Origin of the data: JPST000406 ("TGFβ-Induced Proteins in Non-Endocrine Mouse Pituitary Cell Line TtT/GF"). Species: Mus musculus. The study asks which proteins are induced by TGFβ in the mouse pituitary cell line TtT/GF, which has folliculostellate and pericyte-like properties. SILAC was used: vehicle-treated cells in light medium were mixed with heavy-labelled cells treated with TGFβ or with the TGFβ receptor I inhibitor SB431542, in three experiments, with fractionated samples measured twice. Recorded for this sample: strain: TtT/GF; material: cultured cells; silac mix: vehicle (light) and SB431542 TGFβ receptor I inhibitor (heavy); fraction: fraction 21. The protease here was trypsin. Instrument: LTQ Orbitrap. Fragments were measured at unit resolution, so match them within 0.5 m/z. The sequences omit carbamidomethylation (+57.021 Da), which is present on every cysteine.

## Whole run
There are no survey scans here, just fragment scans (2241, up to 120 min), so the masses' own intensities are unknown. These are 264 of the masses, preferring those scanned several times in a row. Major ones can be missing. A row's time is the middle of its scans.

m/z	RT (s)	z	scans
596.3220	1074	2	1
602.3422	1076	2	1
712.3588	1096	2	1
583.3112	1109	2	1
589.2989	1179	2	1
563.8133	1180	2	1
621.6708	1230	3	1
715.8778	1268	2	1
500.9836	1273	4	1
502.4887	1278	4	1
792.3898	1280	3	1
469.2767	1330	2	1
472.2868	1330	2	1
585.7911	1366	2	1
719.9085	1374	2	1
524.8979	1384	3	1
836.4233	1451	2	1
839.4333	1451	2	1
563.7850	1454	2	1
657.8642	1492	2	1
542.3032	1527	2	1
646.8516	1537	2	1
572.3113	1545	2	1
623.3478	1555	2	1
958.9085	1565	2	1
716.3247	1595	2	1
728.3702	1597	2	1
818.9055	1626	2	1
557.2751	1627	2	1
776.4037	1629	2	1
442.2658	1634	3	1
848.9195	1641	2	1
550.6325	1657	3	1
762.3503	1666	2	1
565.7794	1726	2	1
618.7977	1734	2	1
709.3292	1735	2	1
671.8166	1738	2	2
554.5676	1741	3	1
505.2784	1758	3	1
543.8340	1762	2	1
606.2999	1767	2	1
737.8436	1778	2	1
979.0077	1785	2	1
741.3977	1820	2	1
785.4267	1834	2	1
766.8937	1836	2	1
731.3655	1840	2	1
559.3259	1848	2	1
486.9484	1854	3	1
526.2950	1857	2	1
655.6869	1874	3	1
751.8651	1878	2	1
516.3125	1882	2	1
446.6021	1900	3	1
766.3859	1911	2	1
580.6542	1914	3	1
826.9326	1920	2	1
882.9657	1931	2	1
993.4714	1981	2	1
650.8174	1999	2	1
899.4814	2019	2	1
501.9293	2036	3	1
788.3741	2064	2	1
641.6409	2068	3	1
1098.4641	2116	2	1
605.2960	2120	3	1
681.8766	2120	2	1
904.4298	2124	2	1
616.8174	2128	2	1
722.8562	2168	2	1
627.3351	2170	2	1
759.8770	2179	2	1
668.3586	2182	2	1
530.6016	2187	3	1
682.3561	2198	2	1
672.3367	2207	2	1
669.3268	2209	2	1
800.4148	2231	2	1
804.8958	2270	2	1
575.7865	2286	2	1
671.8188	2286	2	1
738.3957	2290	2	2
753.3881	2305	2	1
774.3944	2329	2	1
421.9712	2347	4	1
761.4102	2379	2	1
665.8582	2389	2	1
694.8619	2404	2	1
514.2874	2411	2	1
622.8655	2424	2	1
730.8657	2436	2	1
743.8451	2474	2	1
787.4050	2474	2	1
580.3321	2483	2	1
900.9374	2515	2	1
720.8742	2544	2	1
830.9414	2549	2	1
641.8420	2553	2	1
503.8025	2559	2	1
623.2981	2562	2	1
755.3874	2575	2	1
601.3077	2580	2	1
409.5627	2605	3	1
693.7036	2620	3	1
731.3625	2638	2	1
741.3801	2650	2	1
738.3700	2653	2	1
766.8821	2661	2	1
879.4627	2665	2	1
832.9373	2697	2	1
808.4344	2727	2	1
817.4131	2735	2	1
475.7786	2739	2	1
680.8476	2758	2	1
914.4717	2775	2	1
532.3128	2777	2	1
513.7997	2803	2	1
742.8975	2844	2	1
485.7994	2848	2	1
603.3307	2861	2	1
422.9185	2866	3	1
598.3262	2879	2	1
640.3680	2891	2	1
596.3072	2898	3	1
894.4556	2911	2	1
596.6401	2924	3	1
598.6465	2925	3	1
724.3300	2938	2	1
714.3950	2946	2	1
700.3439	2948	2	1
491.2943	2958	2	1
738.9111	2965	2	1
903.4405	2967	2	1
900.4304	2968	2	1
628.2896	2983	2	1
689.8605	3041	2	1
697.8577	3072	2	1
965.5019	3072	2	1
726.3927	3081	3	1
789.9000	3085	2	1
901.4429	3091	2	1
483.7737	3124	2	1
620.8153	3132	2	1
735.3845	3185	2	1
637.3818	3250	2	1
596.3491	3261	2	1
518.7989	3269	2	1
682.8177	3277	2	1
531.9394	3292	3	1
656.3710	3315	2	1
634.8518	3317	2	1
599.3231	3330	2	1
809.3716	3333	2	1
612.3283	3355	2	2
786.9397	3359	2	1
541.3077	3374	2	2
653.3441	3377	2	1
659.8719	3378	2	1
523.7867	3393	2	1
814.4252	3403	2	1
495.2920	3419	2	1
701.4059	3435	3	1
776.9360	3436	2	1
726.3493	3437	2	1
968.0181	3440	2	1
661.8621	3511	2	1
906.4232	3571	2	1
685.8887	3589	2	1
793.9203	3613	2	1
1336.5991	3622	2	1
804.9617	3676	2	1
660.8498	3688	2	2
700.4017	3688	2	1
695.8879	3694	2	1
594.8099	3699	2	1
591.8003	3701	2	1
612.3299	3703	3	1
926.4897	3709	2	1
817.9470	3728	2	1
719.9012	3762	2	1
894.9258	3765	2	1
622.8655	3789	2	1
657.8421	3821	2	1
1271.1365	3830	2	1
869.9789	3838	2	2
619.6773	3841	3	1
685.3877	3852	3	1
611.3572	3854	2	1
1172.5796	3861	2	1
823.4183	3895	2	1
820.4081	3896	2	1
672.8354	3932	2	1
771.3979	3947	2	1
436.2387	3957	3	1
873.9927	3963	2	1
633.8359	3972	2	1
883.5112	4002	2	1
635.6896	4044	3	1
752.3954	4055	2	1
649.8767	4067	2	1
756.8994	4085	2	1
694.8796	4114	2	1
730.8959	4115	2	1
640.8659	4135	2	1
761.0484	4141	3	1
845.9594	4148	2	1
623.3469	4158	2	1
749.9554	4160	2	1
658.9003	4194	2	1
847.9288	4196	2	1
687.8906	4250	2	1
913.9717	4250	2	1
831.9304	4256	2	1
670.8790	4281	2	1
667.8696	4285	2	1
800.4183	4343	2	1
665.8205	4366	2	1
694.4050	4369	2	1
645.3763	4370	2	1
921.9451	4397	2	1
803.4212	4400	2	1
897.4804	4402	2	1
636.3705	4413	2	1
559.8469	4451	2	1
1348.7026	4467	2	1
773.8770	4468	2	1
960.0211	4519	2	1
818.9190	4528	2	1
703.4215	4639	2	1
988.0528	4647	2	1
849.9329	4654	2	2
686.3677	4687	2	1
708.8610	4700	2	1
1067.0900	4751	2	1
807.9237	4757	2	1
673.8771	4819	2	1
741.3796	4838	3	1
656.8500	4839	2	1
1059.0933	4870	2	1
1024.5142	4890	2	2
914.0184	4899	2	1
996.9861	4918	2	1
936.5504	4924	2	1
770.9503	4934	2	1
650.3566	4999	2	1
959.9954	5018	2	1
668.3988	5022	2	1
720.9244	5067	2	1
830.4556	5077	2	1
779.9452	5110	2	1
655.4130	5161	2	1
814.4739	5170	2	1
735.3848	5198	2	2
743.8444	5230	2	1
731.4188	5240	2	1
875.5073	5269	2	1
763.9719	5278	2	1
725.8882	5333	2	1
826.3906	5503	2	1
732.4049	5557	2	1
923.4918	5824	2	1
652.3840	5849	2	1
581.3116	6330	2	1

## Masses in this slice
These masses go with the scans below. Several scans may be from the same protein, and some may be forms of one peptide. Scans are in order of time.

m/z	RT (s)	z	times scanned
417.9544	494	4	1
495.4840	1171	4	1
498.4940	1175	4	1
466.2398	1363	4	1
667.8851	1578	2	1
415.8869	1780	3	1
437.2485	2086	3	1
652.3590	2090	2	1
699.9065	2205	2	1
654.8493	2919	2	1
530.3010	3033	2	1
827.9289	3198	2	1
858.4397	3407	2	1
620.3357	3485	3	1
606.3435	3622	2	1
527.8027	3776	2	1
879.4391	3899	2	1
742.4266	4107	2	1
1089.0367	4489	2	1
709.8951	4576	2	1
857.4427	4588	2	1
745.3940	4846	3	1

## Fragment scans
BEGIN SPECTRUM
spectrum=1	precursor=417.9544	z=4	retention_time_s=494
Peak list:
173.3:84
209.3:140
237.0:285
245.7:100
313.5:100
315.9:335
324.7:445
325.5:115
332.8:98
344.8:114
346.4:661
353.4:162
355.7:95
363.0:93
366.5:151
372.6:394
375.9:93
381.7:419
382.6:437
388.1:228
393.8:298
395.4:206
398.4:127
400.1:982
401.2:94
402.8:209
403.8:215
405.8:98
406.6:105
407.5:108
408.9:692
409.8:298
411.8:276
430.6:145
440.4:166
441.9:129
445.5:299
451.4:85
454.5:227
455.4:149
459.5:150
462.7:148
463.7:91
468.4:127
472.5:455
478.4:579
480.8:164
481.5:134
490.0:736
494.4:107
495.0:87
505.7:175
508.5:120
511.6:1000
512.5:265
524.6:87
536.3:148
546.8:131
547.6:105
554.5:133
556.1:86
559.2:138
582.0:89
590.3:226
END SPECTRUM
Possible sequences:
#1 HVMSVHASGDASHTAR[+6.0201], almost certain
Protein: Band 4.1-like protein 3 (Epb41l3, Q9WV92)
Fragment assignments: y6 2+ (324.7), b6 2+ (346.4), y11 3+ (372.6), b7 2+ (381.7), y14 3+ (478.4), y10 2+ (490.0), b10 2+ or y15 3+ (511.6), b11 2+ (546.8), b12 2+ (590.3)

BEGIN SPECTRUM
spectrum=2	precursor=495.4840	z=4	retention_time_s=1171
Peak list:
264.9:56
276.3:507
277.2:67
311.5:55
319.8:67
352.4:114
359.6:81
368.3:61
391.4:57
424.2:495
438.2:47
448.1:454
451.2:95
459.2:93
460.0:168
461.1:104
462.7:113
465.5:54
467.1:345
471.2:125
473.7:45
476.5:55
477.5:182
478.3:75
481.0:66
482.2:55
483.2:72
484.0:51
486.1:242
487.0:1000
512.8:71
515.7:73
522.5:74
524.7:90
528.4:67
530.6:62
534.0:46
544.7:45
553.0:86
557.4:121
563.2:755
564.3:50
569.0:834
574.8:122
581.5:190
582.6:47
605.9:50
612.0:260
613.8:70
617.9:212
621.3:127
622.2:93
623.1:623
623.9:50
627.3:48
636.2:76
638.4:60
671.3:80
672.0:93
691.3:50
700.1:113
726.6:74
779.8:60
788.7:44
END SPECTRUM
Possible sequences:
#1 KEWHGPPSQGPSYHDTR, almost certain
Protein: SAFB-like transcription modulator (Sltm, Q8CH25)
Fragment assignments: y2 (276.3), y12 3+ (448.1), b8-H2O 2+ (451.2), y8 2+ or y13 3+ (467.1), b10 2+ (553.0), b4 (581.5), b4 iso1 (582.6), y16 3+ (617.9), b5-NH3 (621.3), y11 2+ (623.1), b5 (638.4), y12 2+ (671.3), y5 (691.3), y13 2+ (700.1)

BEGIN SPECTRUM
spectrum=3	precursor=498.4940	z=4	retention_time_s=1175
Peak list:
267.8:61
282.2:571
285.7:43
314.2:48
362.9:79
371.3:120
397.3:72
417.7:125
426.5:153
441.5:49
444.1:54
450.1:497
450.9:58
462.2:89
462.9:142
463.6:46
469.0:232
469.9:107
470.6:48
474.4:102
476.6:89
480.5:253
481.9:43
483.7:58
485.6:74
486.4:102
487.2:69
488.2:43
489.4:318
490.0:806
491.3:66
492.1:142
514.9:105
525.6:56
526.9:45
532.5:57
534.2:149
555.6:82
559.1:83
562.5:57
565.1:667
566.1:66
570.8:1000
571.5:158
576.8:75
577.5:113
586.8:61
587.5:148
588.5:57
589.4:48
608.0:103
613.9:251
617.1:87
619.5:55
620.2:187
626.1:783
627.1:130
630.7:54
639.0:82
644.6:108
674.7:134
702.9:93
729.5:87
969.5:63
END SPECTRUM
Possible sequences:
#1 K[+6.0201]EWHGPPSQGPSYHDTR[+6.0201], almost certain
Protein: SAFB-like transcription modulator (Sltm, Q8CH25)
Fragment assignments: y2 (282.2), b6 2+ (371.3), y3 (397.3), y11 3+ (417.7), b3 or y12 3+ (450.1), y14 3+ (514.9), y4 (534.2), b10 2+ (555.6), b15 3+ (570.8), y10 2+ (577.5), b4 (587.5), b4 iso1 (588.5), y11 2+ (626.1), b12-H2O 2+ (639.0), y12 2+ (674.7), y13 2+ (702.9), b13 2+ (729.5)

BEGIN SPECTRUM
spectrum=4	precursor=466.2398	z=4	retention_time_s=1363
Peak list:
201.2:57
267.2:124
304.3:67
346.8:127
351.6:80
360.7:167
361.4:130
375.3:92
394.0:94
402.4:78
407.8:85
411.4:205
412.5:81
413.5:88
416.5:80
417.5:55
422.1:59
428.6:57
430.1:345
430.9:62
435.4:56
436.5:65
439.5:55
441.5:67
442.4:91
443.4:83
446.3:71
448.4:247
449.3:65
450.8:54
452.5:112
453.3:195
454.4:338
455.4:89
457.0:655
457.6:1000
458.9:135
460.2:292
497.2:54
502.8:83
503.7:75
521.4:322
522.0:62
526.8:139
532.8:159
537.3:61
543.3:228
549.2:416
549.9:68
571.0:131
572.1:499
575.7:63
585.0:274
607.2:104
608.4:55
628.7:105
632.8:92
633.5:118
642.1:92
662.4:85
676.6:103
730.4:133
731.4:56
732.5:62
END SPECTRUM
Possible sequences:
#1 GCHDHLTLSVSR[+6.0201]PENK[+6.0201], almost certain
Protein: PDZ and LIM domain protein 4 (Pdlim4, P70271)
Fragment assignments: y2 (267.2), b6 2+ (360.7), b7 2+ (411.4), b12 3+ (457.6), y9 2+ (521.4), y14 3+ (549.2), y10 2+ (572.1), b5 (607.2), b5 iso1 (608.4), y11 2+ (628.7)

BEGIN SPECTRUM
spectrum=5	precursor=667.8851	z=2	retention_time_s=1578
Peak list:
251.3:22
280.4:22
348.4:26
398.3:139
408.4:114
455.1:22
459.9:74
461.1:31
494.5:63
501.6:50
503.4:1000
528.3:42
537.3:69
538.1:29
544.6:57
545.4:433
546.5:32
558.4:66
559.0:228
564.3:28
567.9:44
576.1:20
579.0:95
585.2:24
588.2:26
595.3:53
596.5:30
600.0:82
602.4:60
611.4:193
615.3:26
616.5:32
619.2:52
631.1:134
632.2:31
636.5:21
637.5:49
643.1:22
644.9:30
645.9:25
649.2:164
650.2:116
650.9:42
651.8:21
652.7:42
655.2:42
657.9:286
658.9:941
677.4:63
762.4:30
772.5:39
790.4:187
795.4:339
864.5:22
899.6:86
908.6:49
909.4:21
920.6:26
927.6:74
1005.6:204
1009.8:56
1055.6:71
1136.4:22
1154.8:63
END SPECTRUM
Possible sequences:
#1 ISEPLHIHQVR[+6.0201], almost certain
Protein: Acyl-coenzyme A thioesterase 9, mitochondrial (Acot9, Q9R0X4)
Fragment assignments: y6 2+ (398.3), y3 (408.4), y8 2+ (503.4), y4 (545.4), y4 iso1 (546.5), y9-H2O 2+ (559.0), y9 2+ (567.9), y10 2+ (611.4), p-H2O 2+ (658.9), b6 (677.4), b7-H2O (772.5), b7 (790.4), y6 (795.4), a8 (899.6), y7 (908.6), y7 iso1 (909.4), b8 (927.6), y8 (1005.6), b9 (1055.6), b10 (1154.8)

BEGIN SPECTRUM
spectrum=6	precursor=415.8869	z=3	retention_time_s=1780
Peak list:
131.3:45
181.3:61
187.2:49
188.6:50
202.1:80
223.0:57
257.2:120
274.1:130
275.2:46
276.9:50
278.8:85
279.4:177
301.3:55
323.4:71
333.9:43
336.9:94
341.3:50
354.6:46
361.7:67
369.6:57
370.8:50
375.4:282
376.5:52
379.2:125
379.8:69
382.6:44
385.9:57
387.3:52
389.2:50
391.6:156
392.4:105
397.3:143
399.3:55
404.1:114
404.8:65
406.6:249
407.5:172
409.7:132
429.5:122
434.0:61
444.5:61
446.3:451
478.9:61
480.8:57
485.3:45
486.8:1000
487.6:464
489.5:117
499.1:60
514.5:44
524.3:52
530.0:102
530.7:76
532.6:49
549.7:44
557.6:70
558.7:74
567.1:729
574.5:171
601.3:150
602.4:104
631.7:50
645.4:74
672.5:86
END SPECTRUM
Possible sequences:
#1 LCDVLAQAGHR[+6.0201], almost certain
Protein: Sulfite oxidase, mitochondrial (Suox, Q8R086)
Fragment assignments: y1 (181.3), b2 (274.1), y6 2+ (323.4), b6 2+ (336.9), y3 (375.4), y3 iso1 (376.5), y7 2+ (379.8), b3 (389.2), y8 2+ (429.5), y4 (446.3), y9 2+ (486.8), y10 2+ (567.1), y5 (574.5), b5 (601.3), y6 (645.4), b6 (672.5)

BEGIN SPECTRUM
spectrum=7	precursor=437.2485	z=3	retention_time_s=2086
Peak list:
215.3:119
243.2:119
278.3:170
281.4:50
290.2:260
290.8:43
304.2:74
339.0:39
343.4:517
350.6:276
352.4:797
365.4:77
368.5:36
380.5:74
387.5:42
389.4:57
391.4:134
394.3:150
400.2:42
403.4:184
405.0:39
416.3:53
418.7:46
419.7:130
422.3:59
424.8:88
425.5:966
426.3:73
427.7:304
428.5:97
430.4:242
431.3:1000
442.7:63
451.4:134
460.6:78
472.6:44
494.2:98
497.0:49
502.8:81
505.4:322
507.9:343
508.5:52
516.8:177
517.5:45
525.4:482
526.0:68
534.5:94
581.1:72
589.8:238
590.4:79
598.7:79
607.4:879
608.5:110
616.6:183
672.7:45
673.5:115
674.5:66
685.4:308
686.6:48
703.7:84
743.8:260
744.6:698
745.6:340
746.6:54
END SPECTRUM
Possible sequences:
#1 LEGHGLPTNLPR[+6.0201], almost certain
Protein: EH domain-containing protein 2 (Ehd2, Q8BH64)
Fragment assignments: a2 (215.3), b2 (243.2), y2 (278.3), y6 2+ (352.4), y3 (391.4), b8 2+ (403.4), p-H2O 3+ (431.3), b9-H2O 2+ (451.4), b5 (494.2), y4 (505.4), b10 2+ (516.8), y10 2+ (534.5), b6 (607.4), b6 iso1 (608.5), y6 (703.7)

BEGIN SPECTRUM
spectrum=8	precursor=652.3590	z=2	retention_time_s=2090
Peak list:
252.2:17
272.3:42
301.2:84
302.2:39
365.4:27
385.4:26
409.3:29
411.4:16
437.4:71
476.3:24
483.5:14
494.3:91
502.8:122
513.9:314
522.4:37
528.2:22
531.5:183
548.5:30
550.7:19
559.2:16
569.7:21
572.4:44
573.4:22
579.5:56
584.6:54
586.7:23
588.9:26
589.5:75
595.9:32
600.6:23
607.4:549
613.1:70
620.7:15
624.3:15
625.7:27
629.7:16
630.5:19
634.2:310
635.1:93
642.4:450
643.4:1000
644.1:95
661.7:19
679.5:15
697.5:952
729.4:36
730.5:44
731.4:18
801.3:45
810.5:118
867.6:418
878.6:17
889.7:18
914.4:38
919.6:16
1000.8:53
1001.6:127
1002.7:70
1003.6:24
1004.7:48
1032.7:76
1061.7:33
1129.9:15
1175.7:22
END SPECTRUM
Compared with scan 7, the neutral mass is about 6.02 Da lighter. The peaks in common include that scan's b5 and b6. Shifted by that mass, divided by the ion's charge: scan 7's y3 to 385.4, y6 to 697.5, y10 2+ to 531.5.
Possible sequences:
#1 LEGHGLPTNLPR, almost certain
Protein: EH domain-containing protein 2 (Ehd2, Q8BH64)
Fragment assignments: y3 (385.4), a4 (409.3), b4 (437.4), b5-H2O (476.3), b5 (494.3), y9 2+ (502.8), y10 2+ (531.5), a6 (579.5), b6-H2O (589.5), y11 2+ (595.9), b6 (607.4), p-H2O 2+ (643.4), y6-H2O (679.5), y6 (697.5), y7 (810.5), y8 (867.6), b9 (919.6), b10 (1032.7), y10 (1061.7)

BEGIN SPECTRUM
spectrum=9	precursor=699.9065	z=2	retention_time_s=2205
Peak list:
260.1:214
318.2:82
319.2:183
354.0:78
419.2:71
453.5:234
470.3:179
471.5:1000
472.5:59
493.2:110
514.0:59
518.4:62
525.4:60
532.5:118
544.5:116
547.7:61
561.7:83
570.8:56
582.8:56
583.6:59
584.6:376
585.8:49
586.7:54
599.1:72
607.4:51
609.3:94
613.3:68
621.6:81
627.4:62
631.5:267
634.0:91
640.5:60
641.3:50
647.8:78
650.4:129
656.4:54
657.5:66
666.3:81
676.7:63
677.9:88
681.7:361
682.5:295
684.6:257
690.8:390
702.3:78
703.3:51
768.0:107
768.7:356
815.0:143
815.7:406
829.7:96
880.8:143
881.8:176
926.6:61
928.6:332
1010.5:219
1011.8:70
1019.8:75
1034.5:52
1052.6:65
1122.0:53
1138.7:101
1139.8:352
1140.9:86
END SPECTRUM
Possible sequences:
#1 VCEEIAIIPSK[+6.0201]K[+6.0201], almost certain
Protein: Small ribosomal subunit protein eS17 (Rps17, P63276)
Fragment assignments: b2 (260.1), y4-H2O (453.5), y4 (471.5), y4 iso1 (472.5), b4 (518.4), y10-H2O 2+ (561.7), y5 (584.6), b5-H2O (613.3), b5 (631.5), y11 2+ (650.4), b6-H2O (684.6), p-H2O 2+ (690.8), b6 (702.3), y7 (768.7), b7 (815.7), y8 (881.8), b8 (928.6), y10 (1139.8), y10 iso1 (1140.9)

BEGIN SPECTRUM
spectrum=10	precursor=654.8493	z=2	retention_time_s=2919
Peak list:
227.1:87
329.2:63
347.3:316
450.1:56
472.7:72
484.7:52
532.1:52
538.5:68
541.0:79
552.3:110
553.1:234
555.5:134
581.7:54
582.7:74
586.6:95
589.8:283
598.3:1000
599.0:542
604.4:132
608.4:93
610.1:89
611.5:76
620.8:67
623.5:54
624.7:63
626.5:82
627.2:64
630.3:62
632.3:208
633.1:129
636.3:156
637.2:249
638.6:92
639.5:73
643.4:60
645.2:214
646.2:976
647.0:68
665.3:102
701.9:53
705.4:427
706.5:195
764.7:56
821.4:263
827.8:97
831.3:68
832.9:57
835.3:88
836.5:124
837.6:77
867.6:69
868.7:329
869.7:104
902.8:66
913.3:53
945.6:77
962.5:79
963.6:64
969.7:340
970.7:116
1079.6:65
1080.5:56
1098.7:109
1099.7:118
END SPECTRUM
Possible sequences:
#1 IPETYPFNPPK[+6.0201], almost certain
Protein: Ubiquitin-conjugating enzyme E2 K (Ube2k, P61087)
Fragment assignments: y3 (347.3), b5-H2O (586.6), y10 2+ (598.3), b5 (604.4), y5 (608.4), p-H2O 2+ (646.2), y6 (705.4), y6 iso1 (706.5), y7 (868.7), y7 iso1 (869.7), b8-NH3 (945.6), b8 (962.5), y8 (969.7), y8 iso1 (970.7), y9 (1098.7)

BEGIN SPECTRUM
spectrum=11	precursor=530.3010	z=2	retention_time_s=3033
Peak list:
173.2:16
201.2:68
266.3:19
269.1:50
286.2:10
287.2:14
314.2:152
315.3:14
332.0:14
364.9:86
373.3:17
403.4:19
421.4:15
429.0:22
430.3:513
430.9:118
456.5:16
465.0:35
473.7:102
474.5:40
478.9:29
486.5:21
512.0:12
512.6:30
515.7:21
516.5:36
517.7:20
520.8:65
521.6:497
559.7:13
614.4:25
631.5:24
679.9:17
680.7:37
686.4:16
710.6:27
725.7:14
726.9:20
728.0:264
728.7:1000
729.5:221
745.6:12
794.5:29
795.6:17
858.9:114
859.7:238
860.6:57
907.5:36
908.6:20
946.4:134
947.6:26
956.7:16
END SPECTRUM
Possible sequences:
#1 ISMPDLHLK[+6.0201], almost certain
Protein: AHNAK nucleoprotein (Ahnak, E9Q616)
Fragment assignments: b2 (201.2), b3-H2O (314.2), y6 2+ (364.9), y7 2+ (430.3), y8 2+ (473.7), y4 (516.5), p-H2O 2+ (521.6), y5-NH3 (614.4), y5 (631.5), y6-H2O (710.6), y6 (728.7), y6 iso1 (729.5), b7 (794.5), b7 iso1 (795.6), y7 (859.7), y7 iso1 (860.6), b8 (907.5), b8 iso1 (908.6), y8 (946.4), y8 iso1 (947.6)

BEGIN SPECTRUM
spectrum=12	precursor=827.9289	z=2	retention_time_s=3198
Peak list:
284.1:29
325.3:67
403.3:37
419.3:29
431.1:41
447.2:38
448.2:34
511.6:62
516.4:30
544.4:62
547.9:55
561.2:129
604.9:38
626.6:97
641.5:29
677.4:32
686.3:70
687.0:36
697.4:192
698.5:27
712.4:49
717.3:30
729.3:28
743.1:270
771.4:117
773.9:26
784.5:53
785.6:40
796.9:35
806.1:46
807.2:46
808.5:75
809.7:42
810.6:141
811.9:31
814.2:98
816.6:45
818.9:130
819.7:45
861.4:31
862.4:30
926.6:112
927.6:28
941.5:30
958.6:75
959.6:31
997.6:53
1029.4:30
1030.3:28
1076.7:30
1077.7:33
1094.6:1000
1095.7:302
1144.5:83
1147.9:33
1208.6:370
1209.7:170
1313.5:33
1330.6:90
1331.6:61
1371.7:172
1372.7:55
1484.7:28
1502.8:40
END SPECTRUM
Possible sequences:
#1 AVIYNPATQADWTAK[+6.0201], almost certain
Protein: Myosin-10 (Myh10, Q61879)
Fragment assignments: b3 (284.1), y3 (325.3), a4 (419.3), b4 (447.2), b5-NH3 (544.4), y10 2+ (547.9), b5 (561.2), y11 2+ (604.9), b6-NH3 (641.5), y12 2+ (686.3), y6 (697.4), y6 iso1 (698.5), b7-NH3 (712.4), b7 (729.3), y13 2+ (743.1), y7-NH3 (808.5), p-H2O 2+ (818.9), y8 (926.6), y8 iso1 (927.6), b9-NH3 (941.5), b9 (958.6), b9 iso1 (959.6), y9 (997.6), b10 (1029.4), y10-H2O (1076.7), y10 (1094.6), y10 iso1 (1095.7), b11 (1144.5), y11 (1208.6), y11 iso1 (1209.7), b12 (1330.6), b12 iso1 (1331.6), y12 (1371.7), y12 iso1 (1372.7), b14 (1502.8)

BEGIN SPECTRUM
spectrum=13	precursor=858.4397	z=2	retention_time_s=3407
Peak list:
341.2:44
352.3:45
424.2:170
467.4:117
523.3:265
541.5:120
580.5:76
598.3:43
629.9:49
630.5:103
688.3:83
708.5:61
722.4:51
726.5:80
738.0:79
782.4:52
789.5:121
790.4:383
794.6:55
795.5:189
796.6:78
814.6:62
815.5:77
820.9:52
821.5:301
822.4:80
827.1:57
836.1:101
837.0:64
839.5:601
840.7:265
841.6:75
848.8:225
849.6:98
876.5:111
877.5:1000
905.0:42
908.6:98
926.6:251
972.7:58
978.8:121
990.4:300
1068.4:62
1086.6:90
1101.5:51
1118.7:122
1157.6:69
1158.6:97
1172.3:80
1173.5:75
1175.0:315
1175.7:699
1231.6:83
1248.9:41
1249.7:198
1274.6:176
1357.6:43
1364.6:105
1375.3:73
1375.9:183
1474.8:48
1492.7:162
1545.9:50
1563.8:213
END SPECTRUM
Possible sequences:
#1 GALVTVGQLSCYDQAK[+6.0201], almost certain
Protein: Mitochondrial dicarboxylate carrier (Slc25a10, Q9QZD8)
Fragment assignments: b4 (341.2), y3 (352.3), b5-H2O (424.2), y4 (467.4), b6-H2O (523.3), b6 (541.5), b7-H2O (580.5), b7 (598.3), y5 (630.5), y12 2+ (688.3), b8-H2O (708.5), b8 (726.5), y13 2+ (738.0), y6 (790.4), y14 2+ (794.6), b9-H2O (821.5), b9-H2O iso1 (822.4), b9 (839.5), y7 (877.5), b10-H2O (908.6), b10 (926.6), y8 (990.4), b11 (1086.6), y9-NH3 (1101.5), y9 (1118.7), y10-H2O (1157.6), y10-NH3 (1158.6), y10 (1175.7), b12-H2O (1231.6), b12 (1249.7), y11 (1274.6), b13 (1364.6), b14 (1492.7), b15-H2O (1545.9), b15 (1563.8)

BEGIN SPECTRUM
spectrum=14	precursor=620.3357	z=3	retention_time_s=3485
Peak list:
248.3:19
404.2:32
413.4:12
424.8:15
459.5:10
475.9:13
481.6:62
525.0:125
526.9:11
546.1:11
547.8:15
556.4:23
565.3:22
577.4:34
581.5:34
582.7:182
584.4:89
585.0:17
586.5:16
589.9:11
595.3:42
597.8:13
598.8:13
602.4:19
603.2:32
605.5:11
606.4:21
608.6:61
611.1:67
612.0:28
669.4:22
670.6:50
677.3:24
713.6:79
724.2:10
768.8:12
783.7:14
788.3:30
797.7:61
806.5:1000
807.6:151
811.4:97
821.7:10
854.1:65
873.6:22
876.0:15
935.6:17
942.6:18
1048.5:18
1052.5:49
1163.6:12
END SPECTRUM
Possible sequences:
#1 HSEASVLTVAGLADLFTK, highly likely
Protein: E3 ubiquitin-protein ligase SHPRH (Shprh, Q7TPQ3)
Fragment assignments: b6 (611.1), b6 iso1 (612.0), y6-NH3 (677.3), b16 2+ (806.5), b11 (1052.5)

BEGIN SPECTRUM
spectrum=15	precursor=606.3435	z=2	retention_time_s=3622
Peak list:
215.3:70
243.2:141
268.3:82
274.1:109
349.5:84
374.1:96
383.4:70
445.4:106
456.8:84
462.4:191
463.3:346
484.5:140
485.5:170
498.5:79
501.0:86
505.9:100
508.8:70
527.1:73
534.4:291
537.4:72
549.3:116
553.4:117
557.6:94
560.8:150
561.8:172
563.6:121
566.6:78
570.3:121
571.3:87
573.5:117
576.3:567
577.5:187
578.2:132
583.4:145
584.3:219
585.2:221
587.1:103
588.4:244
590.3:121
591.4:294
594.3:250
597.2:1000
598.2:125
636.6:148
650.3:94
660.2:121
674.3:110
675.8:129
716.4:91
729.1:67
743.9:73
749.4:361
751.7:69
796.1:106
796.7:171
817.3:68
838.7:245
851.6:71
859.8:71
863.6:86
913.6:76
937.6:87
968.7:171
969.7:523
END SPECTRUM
Possible sequences:
#1 LEMYVLNPVK[+6.0201], almost certain
Protein: Microtubule-associated protein 1B (Map1b, P14873)
Fragment assignments: a2 (215.3), b2 (243.2), y3 (349.5), b3 (374.1), y4-H2O (445.4), y4 (463.3), y8 2+ (485.5), b4 (537.4), y5 (576.3), p-H2O 2+ (597.2), b5 (636.6), b6 (749.4), y7 (838.7), b7 (863.6), y8 (969.7)

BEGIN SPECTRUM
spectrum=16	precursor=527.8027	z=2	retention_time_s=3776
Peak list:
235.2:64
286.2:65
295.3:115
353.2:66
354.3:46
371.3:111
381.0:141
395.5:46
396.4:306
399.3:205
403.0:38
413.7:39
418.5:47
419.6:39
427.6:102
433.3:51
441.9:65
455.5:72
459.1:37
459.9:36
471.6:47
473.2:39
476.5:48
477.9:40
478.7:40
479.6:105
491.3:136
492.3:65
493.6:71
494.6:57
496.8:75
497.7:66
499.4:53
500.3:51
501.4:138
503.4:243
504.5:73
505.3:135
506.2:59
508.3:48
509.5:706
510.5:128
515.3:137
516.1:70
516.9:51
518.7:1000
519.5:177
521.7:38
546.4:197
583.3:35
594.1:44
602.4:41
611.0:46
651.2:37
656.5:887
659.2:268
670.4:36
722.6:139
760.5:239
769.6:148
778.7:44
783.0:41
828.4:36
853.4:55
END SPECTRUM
Possible sequences:
#1 GDLLFLTNR[+6.0201], almost certain
Protein: Signal peptidase complex catalytic subunit SEC11A (Sec11a, Q9R0P6)
Fragment assignments: b3 (286.2), y2 (295.3), a4 (371.3), y3 (396.4), b4 (399.3), y4-H2O (491.3), y4 (509.5), y4 iso1 (510.5), p-H2O 2+ (518.7), b5 (546.4), y5 (656.5), b7 (760.5), y6 (769.6)

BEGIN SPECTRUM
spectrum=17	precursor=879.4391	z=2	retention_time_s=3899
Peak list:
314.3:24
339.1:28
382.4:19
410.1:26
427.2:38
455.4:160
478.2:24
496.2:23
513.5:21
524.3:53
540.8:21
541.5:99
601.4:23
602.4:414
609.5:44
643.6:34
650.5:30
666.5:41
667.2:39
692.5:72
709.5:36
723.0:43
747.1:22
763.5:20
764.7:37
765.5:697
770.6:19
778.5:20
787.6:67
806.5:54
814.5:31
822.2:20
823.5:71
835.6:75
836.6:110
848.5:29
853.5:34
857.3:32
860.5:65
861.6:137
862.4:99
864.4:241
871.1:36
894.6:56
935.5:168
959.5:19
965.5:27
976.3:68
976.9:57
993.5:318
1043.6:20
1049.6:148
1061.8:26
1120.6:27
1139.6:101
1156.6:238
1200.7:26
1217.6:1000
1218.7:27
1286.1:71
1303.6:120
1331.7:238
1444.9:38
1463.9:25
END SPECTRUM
Possible sequences:
#1 AIELNPANAVYFCNR[+6.0201], almost certain
Protein: Small glutamine-rich tetratricopeptide repeat-containing protein alpha (Sgta, Q8BJU0)
Fragment assignments: b3 (314.3), b4 (427.2), y3 (455.4), a5 (513.5), b5-NH3 (524.3), b5 (541.5), y4 (602.4), y10 2+ (609.5), y11 2+ (666.5), b7-NH3 (692.5), b7 (709.5), y12 2+ (723.0), y5 (765.5), y13 2+ (787.6), b8-NH3 (806.5), b8 (823.5), y6 (864.4), b9 (894.6), y7 (935.5), b10 (993.5), y8 (1049.6), y9 (1120.6), b11-NH3 (1139.6), b11 (1156.6), y10-NH3 (1200.7), y10 (1217.6), y10 iso1 (1218.7), b12 (1303.6), y11 (1331.7), y12 (1444.9), b13 (1463.9)

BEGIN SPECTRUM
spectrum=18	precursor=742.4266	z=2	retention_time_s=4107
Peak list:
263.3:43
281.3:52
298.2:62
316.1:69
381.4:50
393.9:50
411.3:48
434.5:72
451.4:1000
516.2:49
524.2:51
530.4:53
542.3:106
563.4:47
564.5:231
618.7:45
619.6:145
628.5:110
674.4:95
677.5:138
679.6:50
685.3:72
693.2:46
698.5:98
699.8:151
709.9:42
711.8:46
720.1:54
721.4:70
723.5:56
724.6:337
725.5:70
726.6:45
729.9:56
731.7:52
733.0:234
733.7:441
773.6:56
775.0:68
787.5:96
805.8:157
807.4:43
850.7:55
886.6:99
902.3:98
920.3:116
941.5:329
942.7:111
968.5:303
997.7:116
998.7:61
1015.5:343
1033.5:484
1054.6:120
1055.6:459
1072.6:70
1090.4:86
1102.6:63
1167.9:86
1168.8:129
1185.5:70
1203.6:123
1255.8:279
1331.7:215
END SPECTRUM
Possible sequences:
#1 VESLSYQLLGLQK[+6.0201], almost certain
Protein: Lamin-B2 (Lmnb2, P21619)
Fragment assignments: y2-H2O (263.3), y2 (281.3), b3-H2O (298.2), b3 (316.1), b4-H2O (411.3), y4 (451.4), b5 (516.2), y5 (564.5), y11-H2O 2+ (619.6), y11 2+ (628.5), y6 (677.5), p-H2O 2+ (733.7), y7-H2O (787.5), b7 (807.4), b8-H2O (902.3), b8 (920.3), y8 (968.5), b9-H2O (1015.5), b9 (1033.5), y9 (1055.6), b10-H2O (1072.6), b10 (1090.4), y10 (1168.8), b11-H2O (1185.5), b11 (1203.6), y11 (1255.8), b12 (1331.7)

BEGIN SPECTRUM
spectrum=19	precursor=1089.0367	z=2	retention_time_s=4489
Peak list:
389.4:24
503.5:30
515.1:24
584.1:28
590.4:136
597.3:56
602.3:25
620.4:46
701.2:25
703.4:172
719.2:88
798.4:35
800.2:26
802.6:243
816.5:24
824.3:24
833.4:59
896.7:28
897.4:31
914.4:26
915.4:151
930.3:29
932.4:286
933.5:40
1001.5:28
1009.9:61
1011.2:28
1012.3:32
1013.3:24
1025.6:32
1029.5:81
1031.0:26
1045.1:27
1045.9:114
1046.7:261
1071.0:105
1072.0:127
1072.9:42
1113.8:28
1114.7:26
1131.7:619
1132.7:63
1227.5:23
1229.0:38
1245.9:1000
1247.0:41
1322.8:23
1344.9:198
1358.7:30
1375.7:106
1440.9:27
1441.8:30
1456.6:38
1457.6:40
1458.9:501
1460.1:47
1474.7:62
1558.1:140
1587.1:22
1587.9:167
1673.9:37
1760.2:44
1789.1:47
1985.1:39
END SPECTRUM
Possible sequences:
#1 ASCVSDVNVNPTMVISNTLR, almost certain
Protein: Interferon-activable protein 204 (Ifi204, P0DOV2)
Fragment assignments: y3 (389.4), y4 (503.5), y5 (590.4), b6-H2O (602.3), b6 (620.4), b7-H2O (701.2), y6 (703.4), b7 (719.2), y7 (802.6), b8-NH3 (816.5), b8 (833.4), b9-H2O (914.4), b9-NH3 (915.4), y17 2+ (930.3), b9 (932.4), b10-NH3 (1029.5), b10 (1046.7), y10-H2O (1113.8), y10 (1131.7), y10 iso1 (1132.7), y11 (1245.9), y11 iso1 (1247.0), y12 (1344.9), b13-NH3 (1358.7), b13 (1375.7), y13-H2O (1440.9), y13-NH3 (1441.8), b14-NH3 (1457.6), y13 (1458.9), y13 iso1 (1460.1), b14 (1474.7), y14 (1558.1), b15 (1587.9), b17 (1789.1), b19-H2O (1985.1)

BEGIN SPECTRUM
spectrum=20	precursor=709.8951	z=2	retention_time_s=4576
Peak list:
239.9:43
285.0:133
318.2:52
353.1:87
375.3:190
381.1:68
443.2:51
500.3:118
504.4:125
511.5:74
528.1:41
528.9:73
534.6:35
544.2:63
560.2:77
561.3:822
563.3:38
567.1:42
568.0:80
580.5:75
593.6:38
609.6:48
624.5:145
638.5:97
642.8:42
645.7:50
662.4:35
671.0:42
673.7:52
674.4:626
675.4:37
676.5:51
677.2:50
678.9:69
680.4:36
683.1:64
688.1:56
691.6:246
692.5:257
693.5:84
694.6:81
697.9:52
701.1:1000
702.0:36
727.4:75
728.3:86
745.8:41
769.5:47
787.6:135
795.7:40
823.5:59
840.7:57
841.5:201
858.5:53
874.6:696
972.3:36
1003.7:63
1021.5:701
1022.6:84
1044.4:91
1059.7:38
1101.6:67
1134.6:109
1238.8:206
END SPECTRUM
Possible sequences:
#1 GNLLFSLIGEGHR[+6.0201], almost certain
Protein: NHL repeat-containing protein 2 (Nhlrc2, Q8BZW8)
Fragment assignments: b3 (285.0), y2 (318.2), y3 (375.3), b4-NH3 (381.1), y4 (504.4), y9 2+ (511.5), y5 (561.3), y10 2+ (568.0), y11 2+ (624.5), y6 (674.4), y6 iso1 (675.4), p-H2O 2+ (701.1), b7-H2O (727.4), b7-NH3 (728.3), y7-H2O (769.5), y7 (787.6), b8-H2O (840.7), b8-NH3 (841.5), b8 (858.5), y8 (874.6), y9-H2O (1003.7), y9 (1021.5), y9 iso1 (1022.6), b10 (1044.4), b11 (1101.6), y10 (1134.6), b12 (1238.8)

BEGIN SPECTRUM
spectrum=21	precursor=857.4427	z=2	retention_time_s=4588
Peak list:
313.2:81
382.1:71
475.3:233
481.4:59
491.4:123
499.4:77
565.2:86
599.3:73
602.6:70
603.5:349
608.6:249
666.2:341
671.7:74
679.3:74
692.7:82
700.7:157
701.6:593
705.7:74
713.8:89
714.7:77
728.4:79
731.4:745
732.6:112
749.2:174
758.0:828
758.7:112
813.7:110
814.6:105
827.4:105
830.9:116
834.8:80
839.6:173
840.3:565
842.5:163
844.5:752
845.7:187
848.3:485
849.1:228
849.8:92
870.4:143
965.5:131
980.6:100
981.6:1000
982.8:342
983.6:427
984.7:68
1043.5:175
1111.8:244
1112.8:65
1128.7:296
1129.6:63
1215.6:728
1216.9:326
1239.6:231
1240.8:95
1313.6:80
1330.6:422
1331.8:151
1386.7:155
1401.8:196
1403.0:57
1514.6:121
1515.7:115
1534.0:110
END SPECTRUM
Possible sequences:
#1 AQLADSFHLQQFFR[+6.0201], almost certain
Protein: Spectrin alpha chain, non-erythrocytic 1 (Sptan1, P16546)
Fragment assignments: b3 (313.2), y3 (475.3), b5-H2O (481.4), y7 2+ (491.4), b5 (499.4), y8 2+ (565.2), y9-H2O 2+ (599.3), y4 (603.5), y9 2+ (608.6), y10 2+ (666.2), y11 2+ (701.6), y5 (731.4), y5 iso1 (732.6), y12-H2O 2+ (749.2), y12 2+ (758.0), y6-NH3 (827.4), a8 (842.5), y6 (844.5), p-H2O 2+ (848.3), b8 (870.4), b9-H2O (965.5), y7 (981.6), y7 iso1 (982.8), b9 (983.6), b9 iso1 (984.7), y8 (1128.7), y8 iso1 (1129.6), y9 (1215.6), b11 (1239.6), y10-NH3 (1313.6), y10 (1330.6), b12 (1386.7), y11 (1401.8), y11 iso1 (1403.0), b13 (1534.0)

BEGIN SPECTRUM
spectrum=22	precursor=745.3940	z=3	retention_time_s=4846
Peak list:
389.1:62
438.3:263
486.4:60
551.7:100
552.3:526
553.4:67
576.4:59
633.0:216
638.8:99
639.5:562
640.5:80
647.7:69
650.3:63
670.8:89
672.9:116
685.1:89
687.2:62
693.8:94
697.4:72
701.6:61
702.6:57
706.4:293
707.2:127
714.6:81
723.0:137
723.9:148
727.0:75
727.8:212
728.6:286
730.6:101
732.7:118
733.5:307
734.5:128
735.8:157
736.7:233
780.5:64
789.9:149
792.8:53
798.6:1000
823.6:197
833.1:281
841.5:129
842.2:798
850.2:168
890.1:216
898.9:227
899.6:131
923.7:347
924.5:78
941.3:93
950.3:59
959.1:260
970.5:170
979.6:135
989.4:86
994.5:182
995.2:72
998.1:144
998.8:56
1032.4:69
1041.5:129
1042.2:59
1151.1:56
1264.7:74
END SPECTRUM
Possible sequences:
#1 DMAAFNER[+6.0201]PIIFALSNPTSK[+6.0201], almost certain
Protein: NADP-dependent malic enzyme (Me1, P06801)
Fragment assignments: b4 (389.1), y4 (438.3), y5 (552.3), y5 iso1 (553.4), b10 2+ (576.4), b11 2+ (633.0), y6 (639.5), y6 iso1 (640.5), y12 2+ (647.7), b6 (650.3), b12-H2O 2+ (697.4), b12 2+ (706.4), y13 2+ (728.6), b14 2+ (798.6), y8 (823.6), b15-H2O 2+ (833.1), b15 2+ (842.2), y15 2+ (850.2), b16-H2O 2+ (890.1), b16 2+ (898.9), y16 2+ (923.7), b8 (941.3), y17 2+ (959.1), y9 (970.5), y18 2+ (994.5), b18 2+ (998.1), b19 2+ (1041.5), b11 (1264.7)

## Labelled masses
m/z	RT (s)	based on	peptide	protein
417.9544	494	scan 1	HVMSVHASGDASHTAR[+6.0201]	Epb41l3
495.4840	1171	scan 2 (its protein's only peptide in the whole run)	KEWHGPPSQGPSYHDTR	Sltm (rests on one peptide)
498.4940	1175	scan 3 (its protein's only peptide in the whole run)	K[+6.0201]EWHGPPSQGPSYHDTR[+6.0201]	Sltm (rests on one peptide)
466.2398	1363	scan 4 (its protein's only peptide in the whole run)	GCHDHLTLSVSR[+6.0201]PENK[+6.0201]	Pdlim4 (rests on one peptide)
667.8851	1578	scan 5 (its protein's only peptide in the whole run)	ISEPLHIHQVR[+6.0201]	Acot9 (rests on one peptide)
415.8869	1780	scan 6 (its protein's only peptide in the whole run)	LCDVLAQAGHR[+6.0201]	Suox (rests on one peptide)
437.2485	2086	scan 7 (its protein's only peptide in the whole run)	LEGHGLPTNLPR[+6.0201]	Ehd2 (rests on one peptide)
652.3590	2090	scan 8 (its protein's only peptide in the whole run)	LEGHGLPTNLPR	Ehd2 (rests on one peptide)
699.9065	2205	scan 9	VCEEIAIIPSK[+6.0201]K[+6.0201]	Rps17
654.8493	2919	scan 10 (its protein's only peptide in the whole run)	IPETYPFNPPK[+6.0201]	Ube2k (rests on one peptide)
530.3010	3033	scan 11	ISMPDLHLK[+6.0201]	Ahnak
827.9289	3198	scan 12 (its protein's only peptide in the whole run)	AVIYNPATQADWTAK[+6.0201]	Myh10 (rests on one peptide)
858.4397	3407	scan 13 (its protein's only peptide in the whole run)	GALVTVGQLSCYDQAK[+6.0201]	Slc25a10 (rests on one peptide)
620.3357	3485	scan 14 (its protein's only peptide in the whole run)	HSEASVLTVAGLADLFTK	Shprh (rests on one peptide)
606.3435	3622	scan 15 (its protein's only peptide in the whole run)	LEMYVLNPVK[+6.0201]	Map1b (rests on one peptide)
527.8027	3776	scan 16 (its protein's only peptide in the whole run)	GDLLFLTNR[+6.0201]	Sec11a (rests on one peptide)
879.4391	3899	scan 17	AIELNPANAVYFCNR[+6.0201]	Sgta
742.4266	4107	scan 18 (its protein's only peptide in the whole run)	VESLSYQLLGLQK[+6.0201]	Lmnb2 (rests on one peptide)
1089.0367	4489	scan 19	ASCVSDVNVNPTMVISNTLR	Ifi204
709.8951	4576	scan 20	GNLLFSLIGEGHR[+6.0201]	Nhlrc2
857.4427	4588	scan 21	AQLADSFHLQQFFR[+6.0201]	Sptan1
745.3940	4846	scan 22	DMAAFNER[+6.0201]PIIFALSNPTSK[+6.0201]	Me1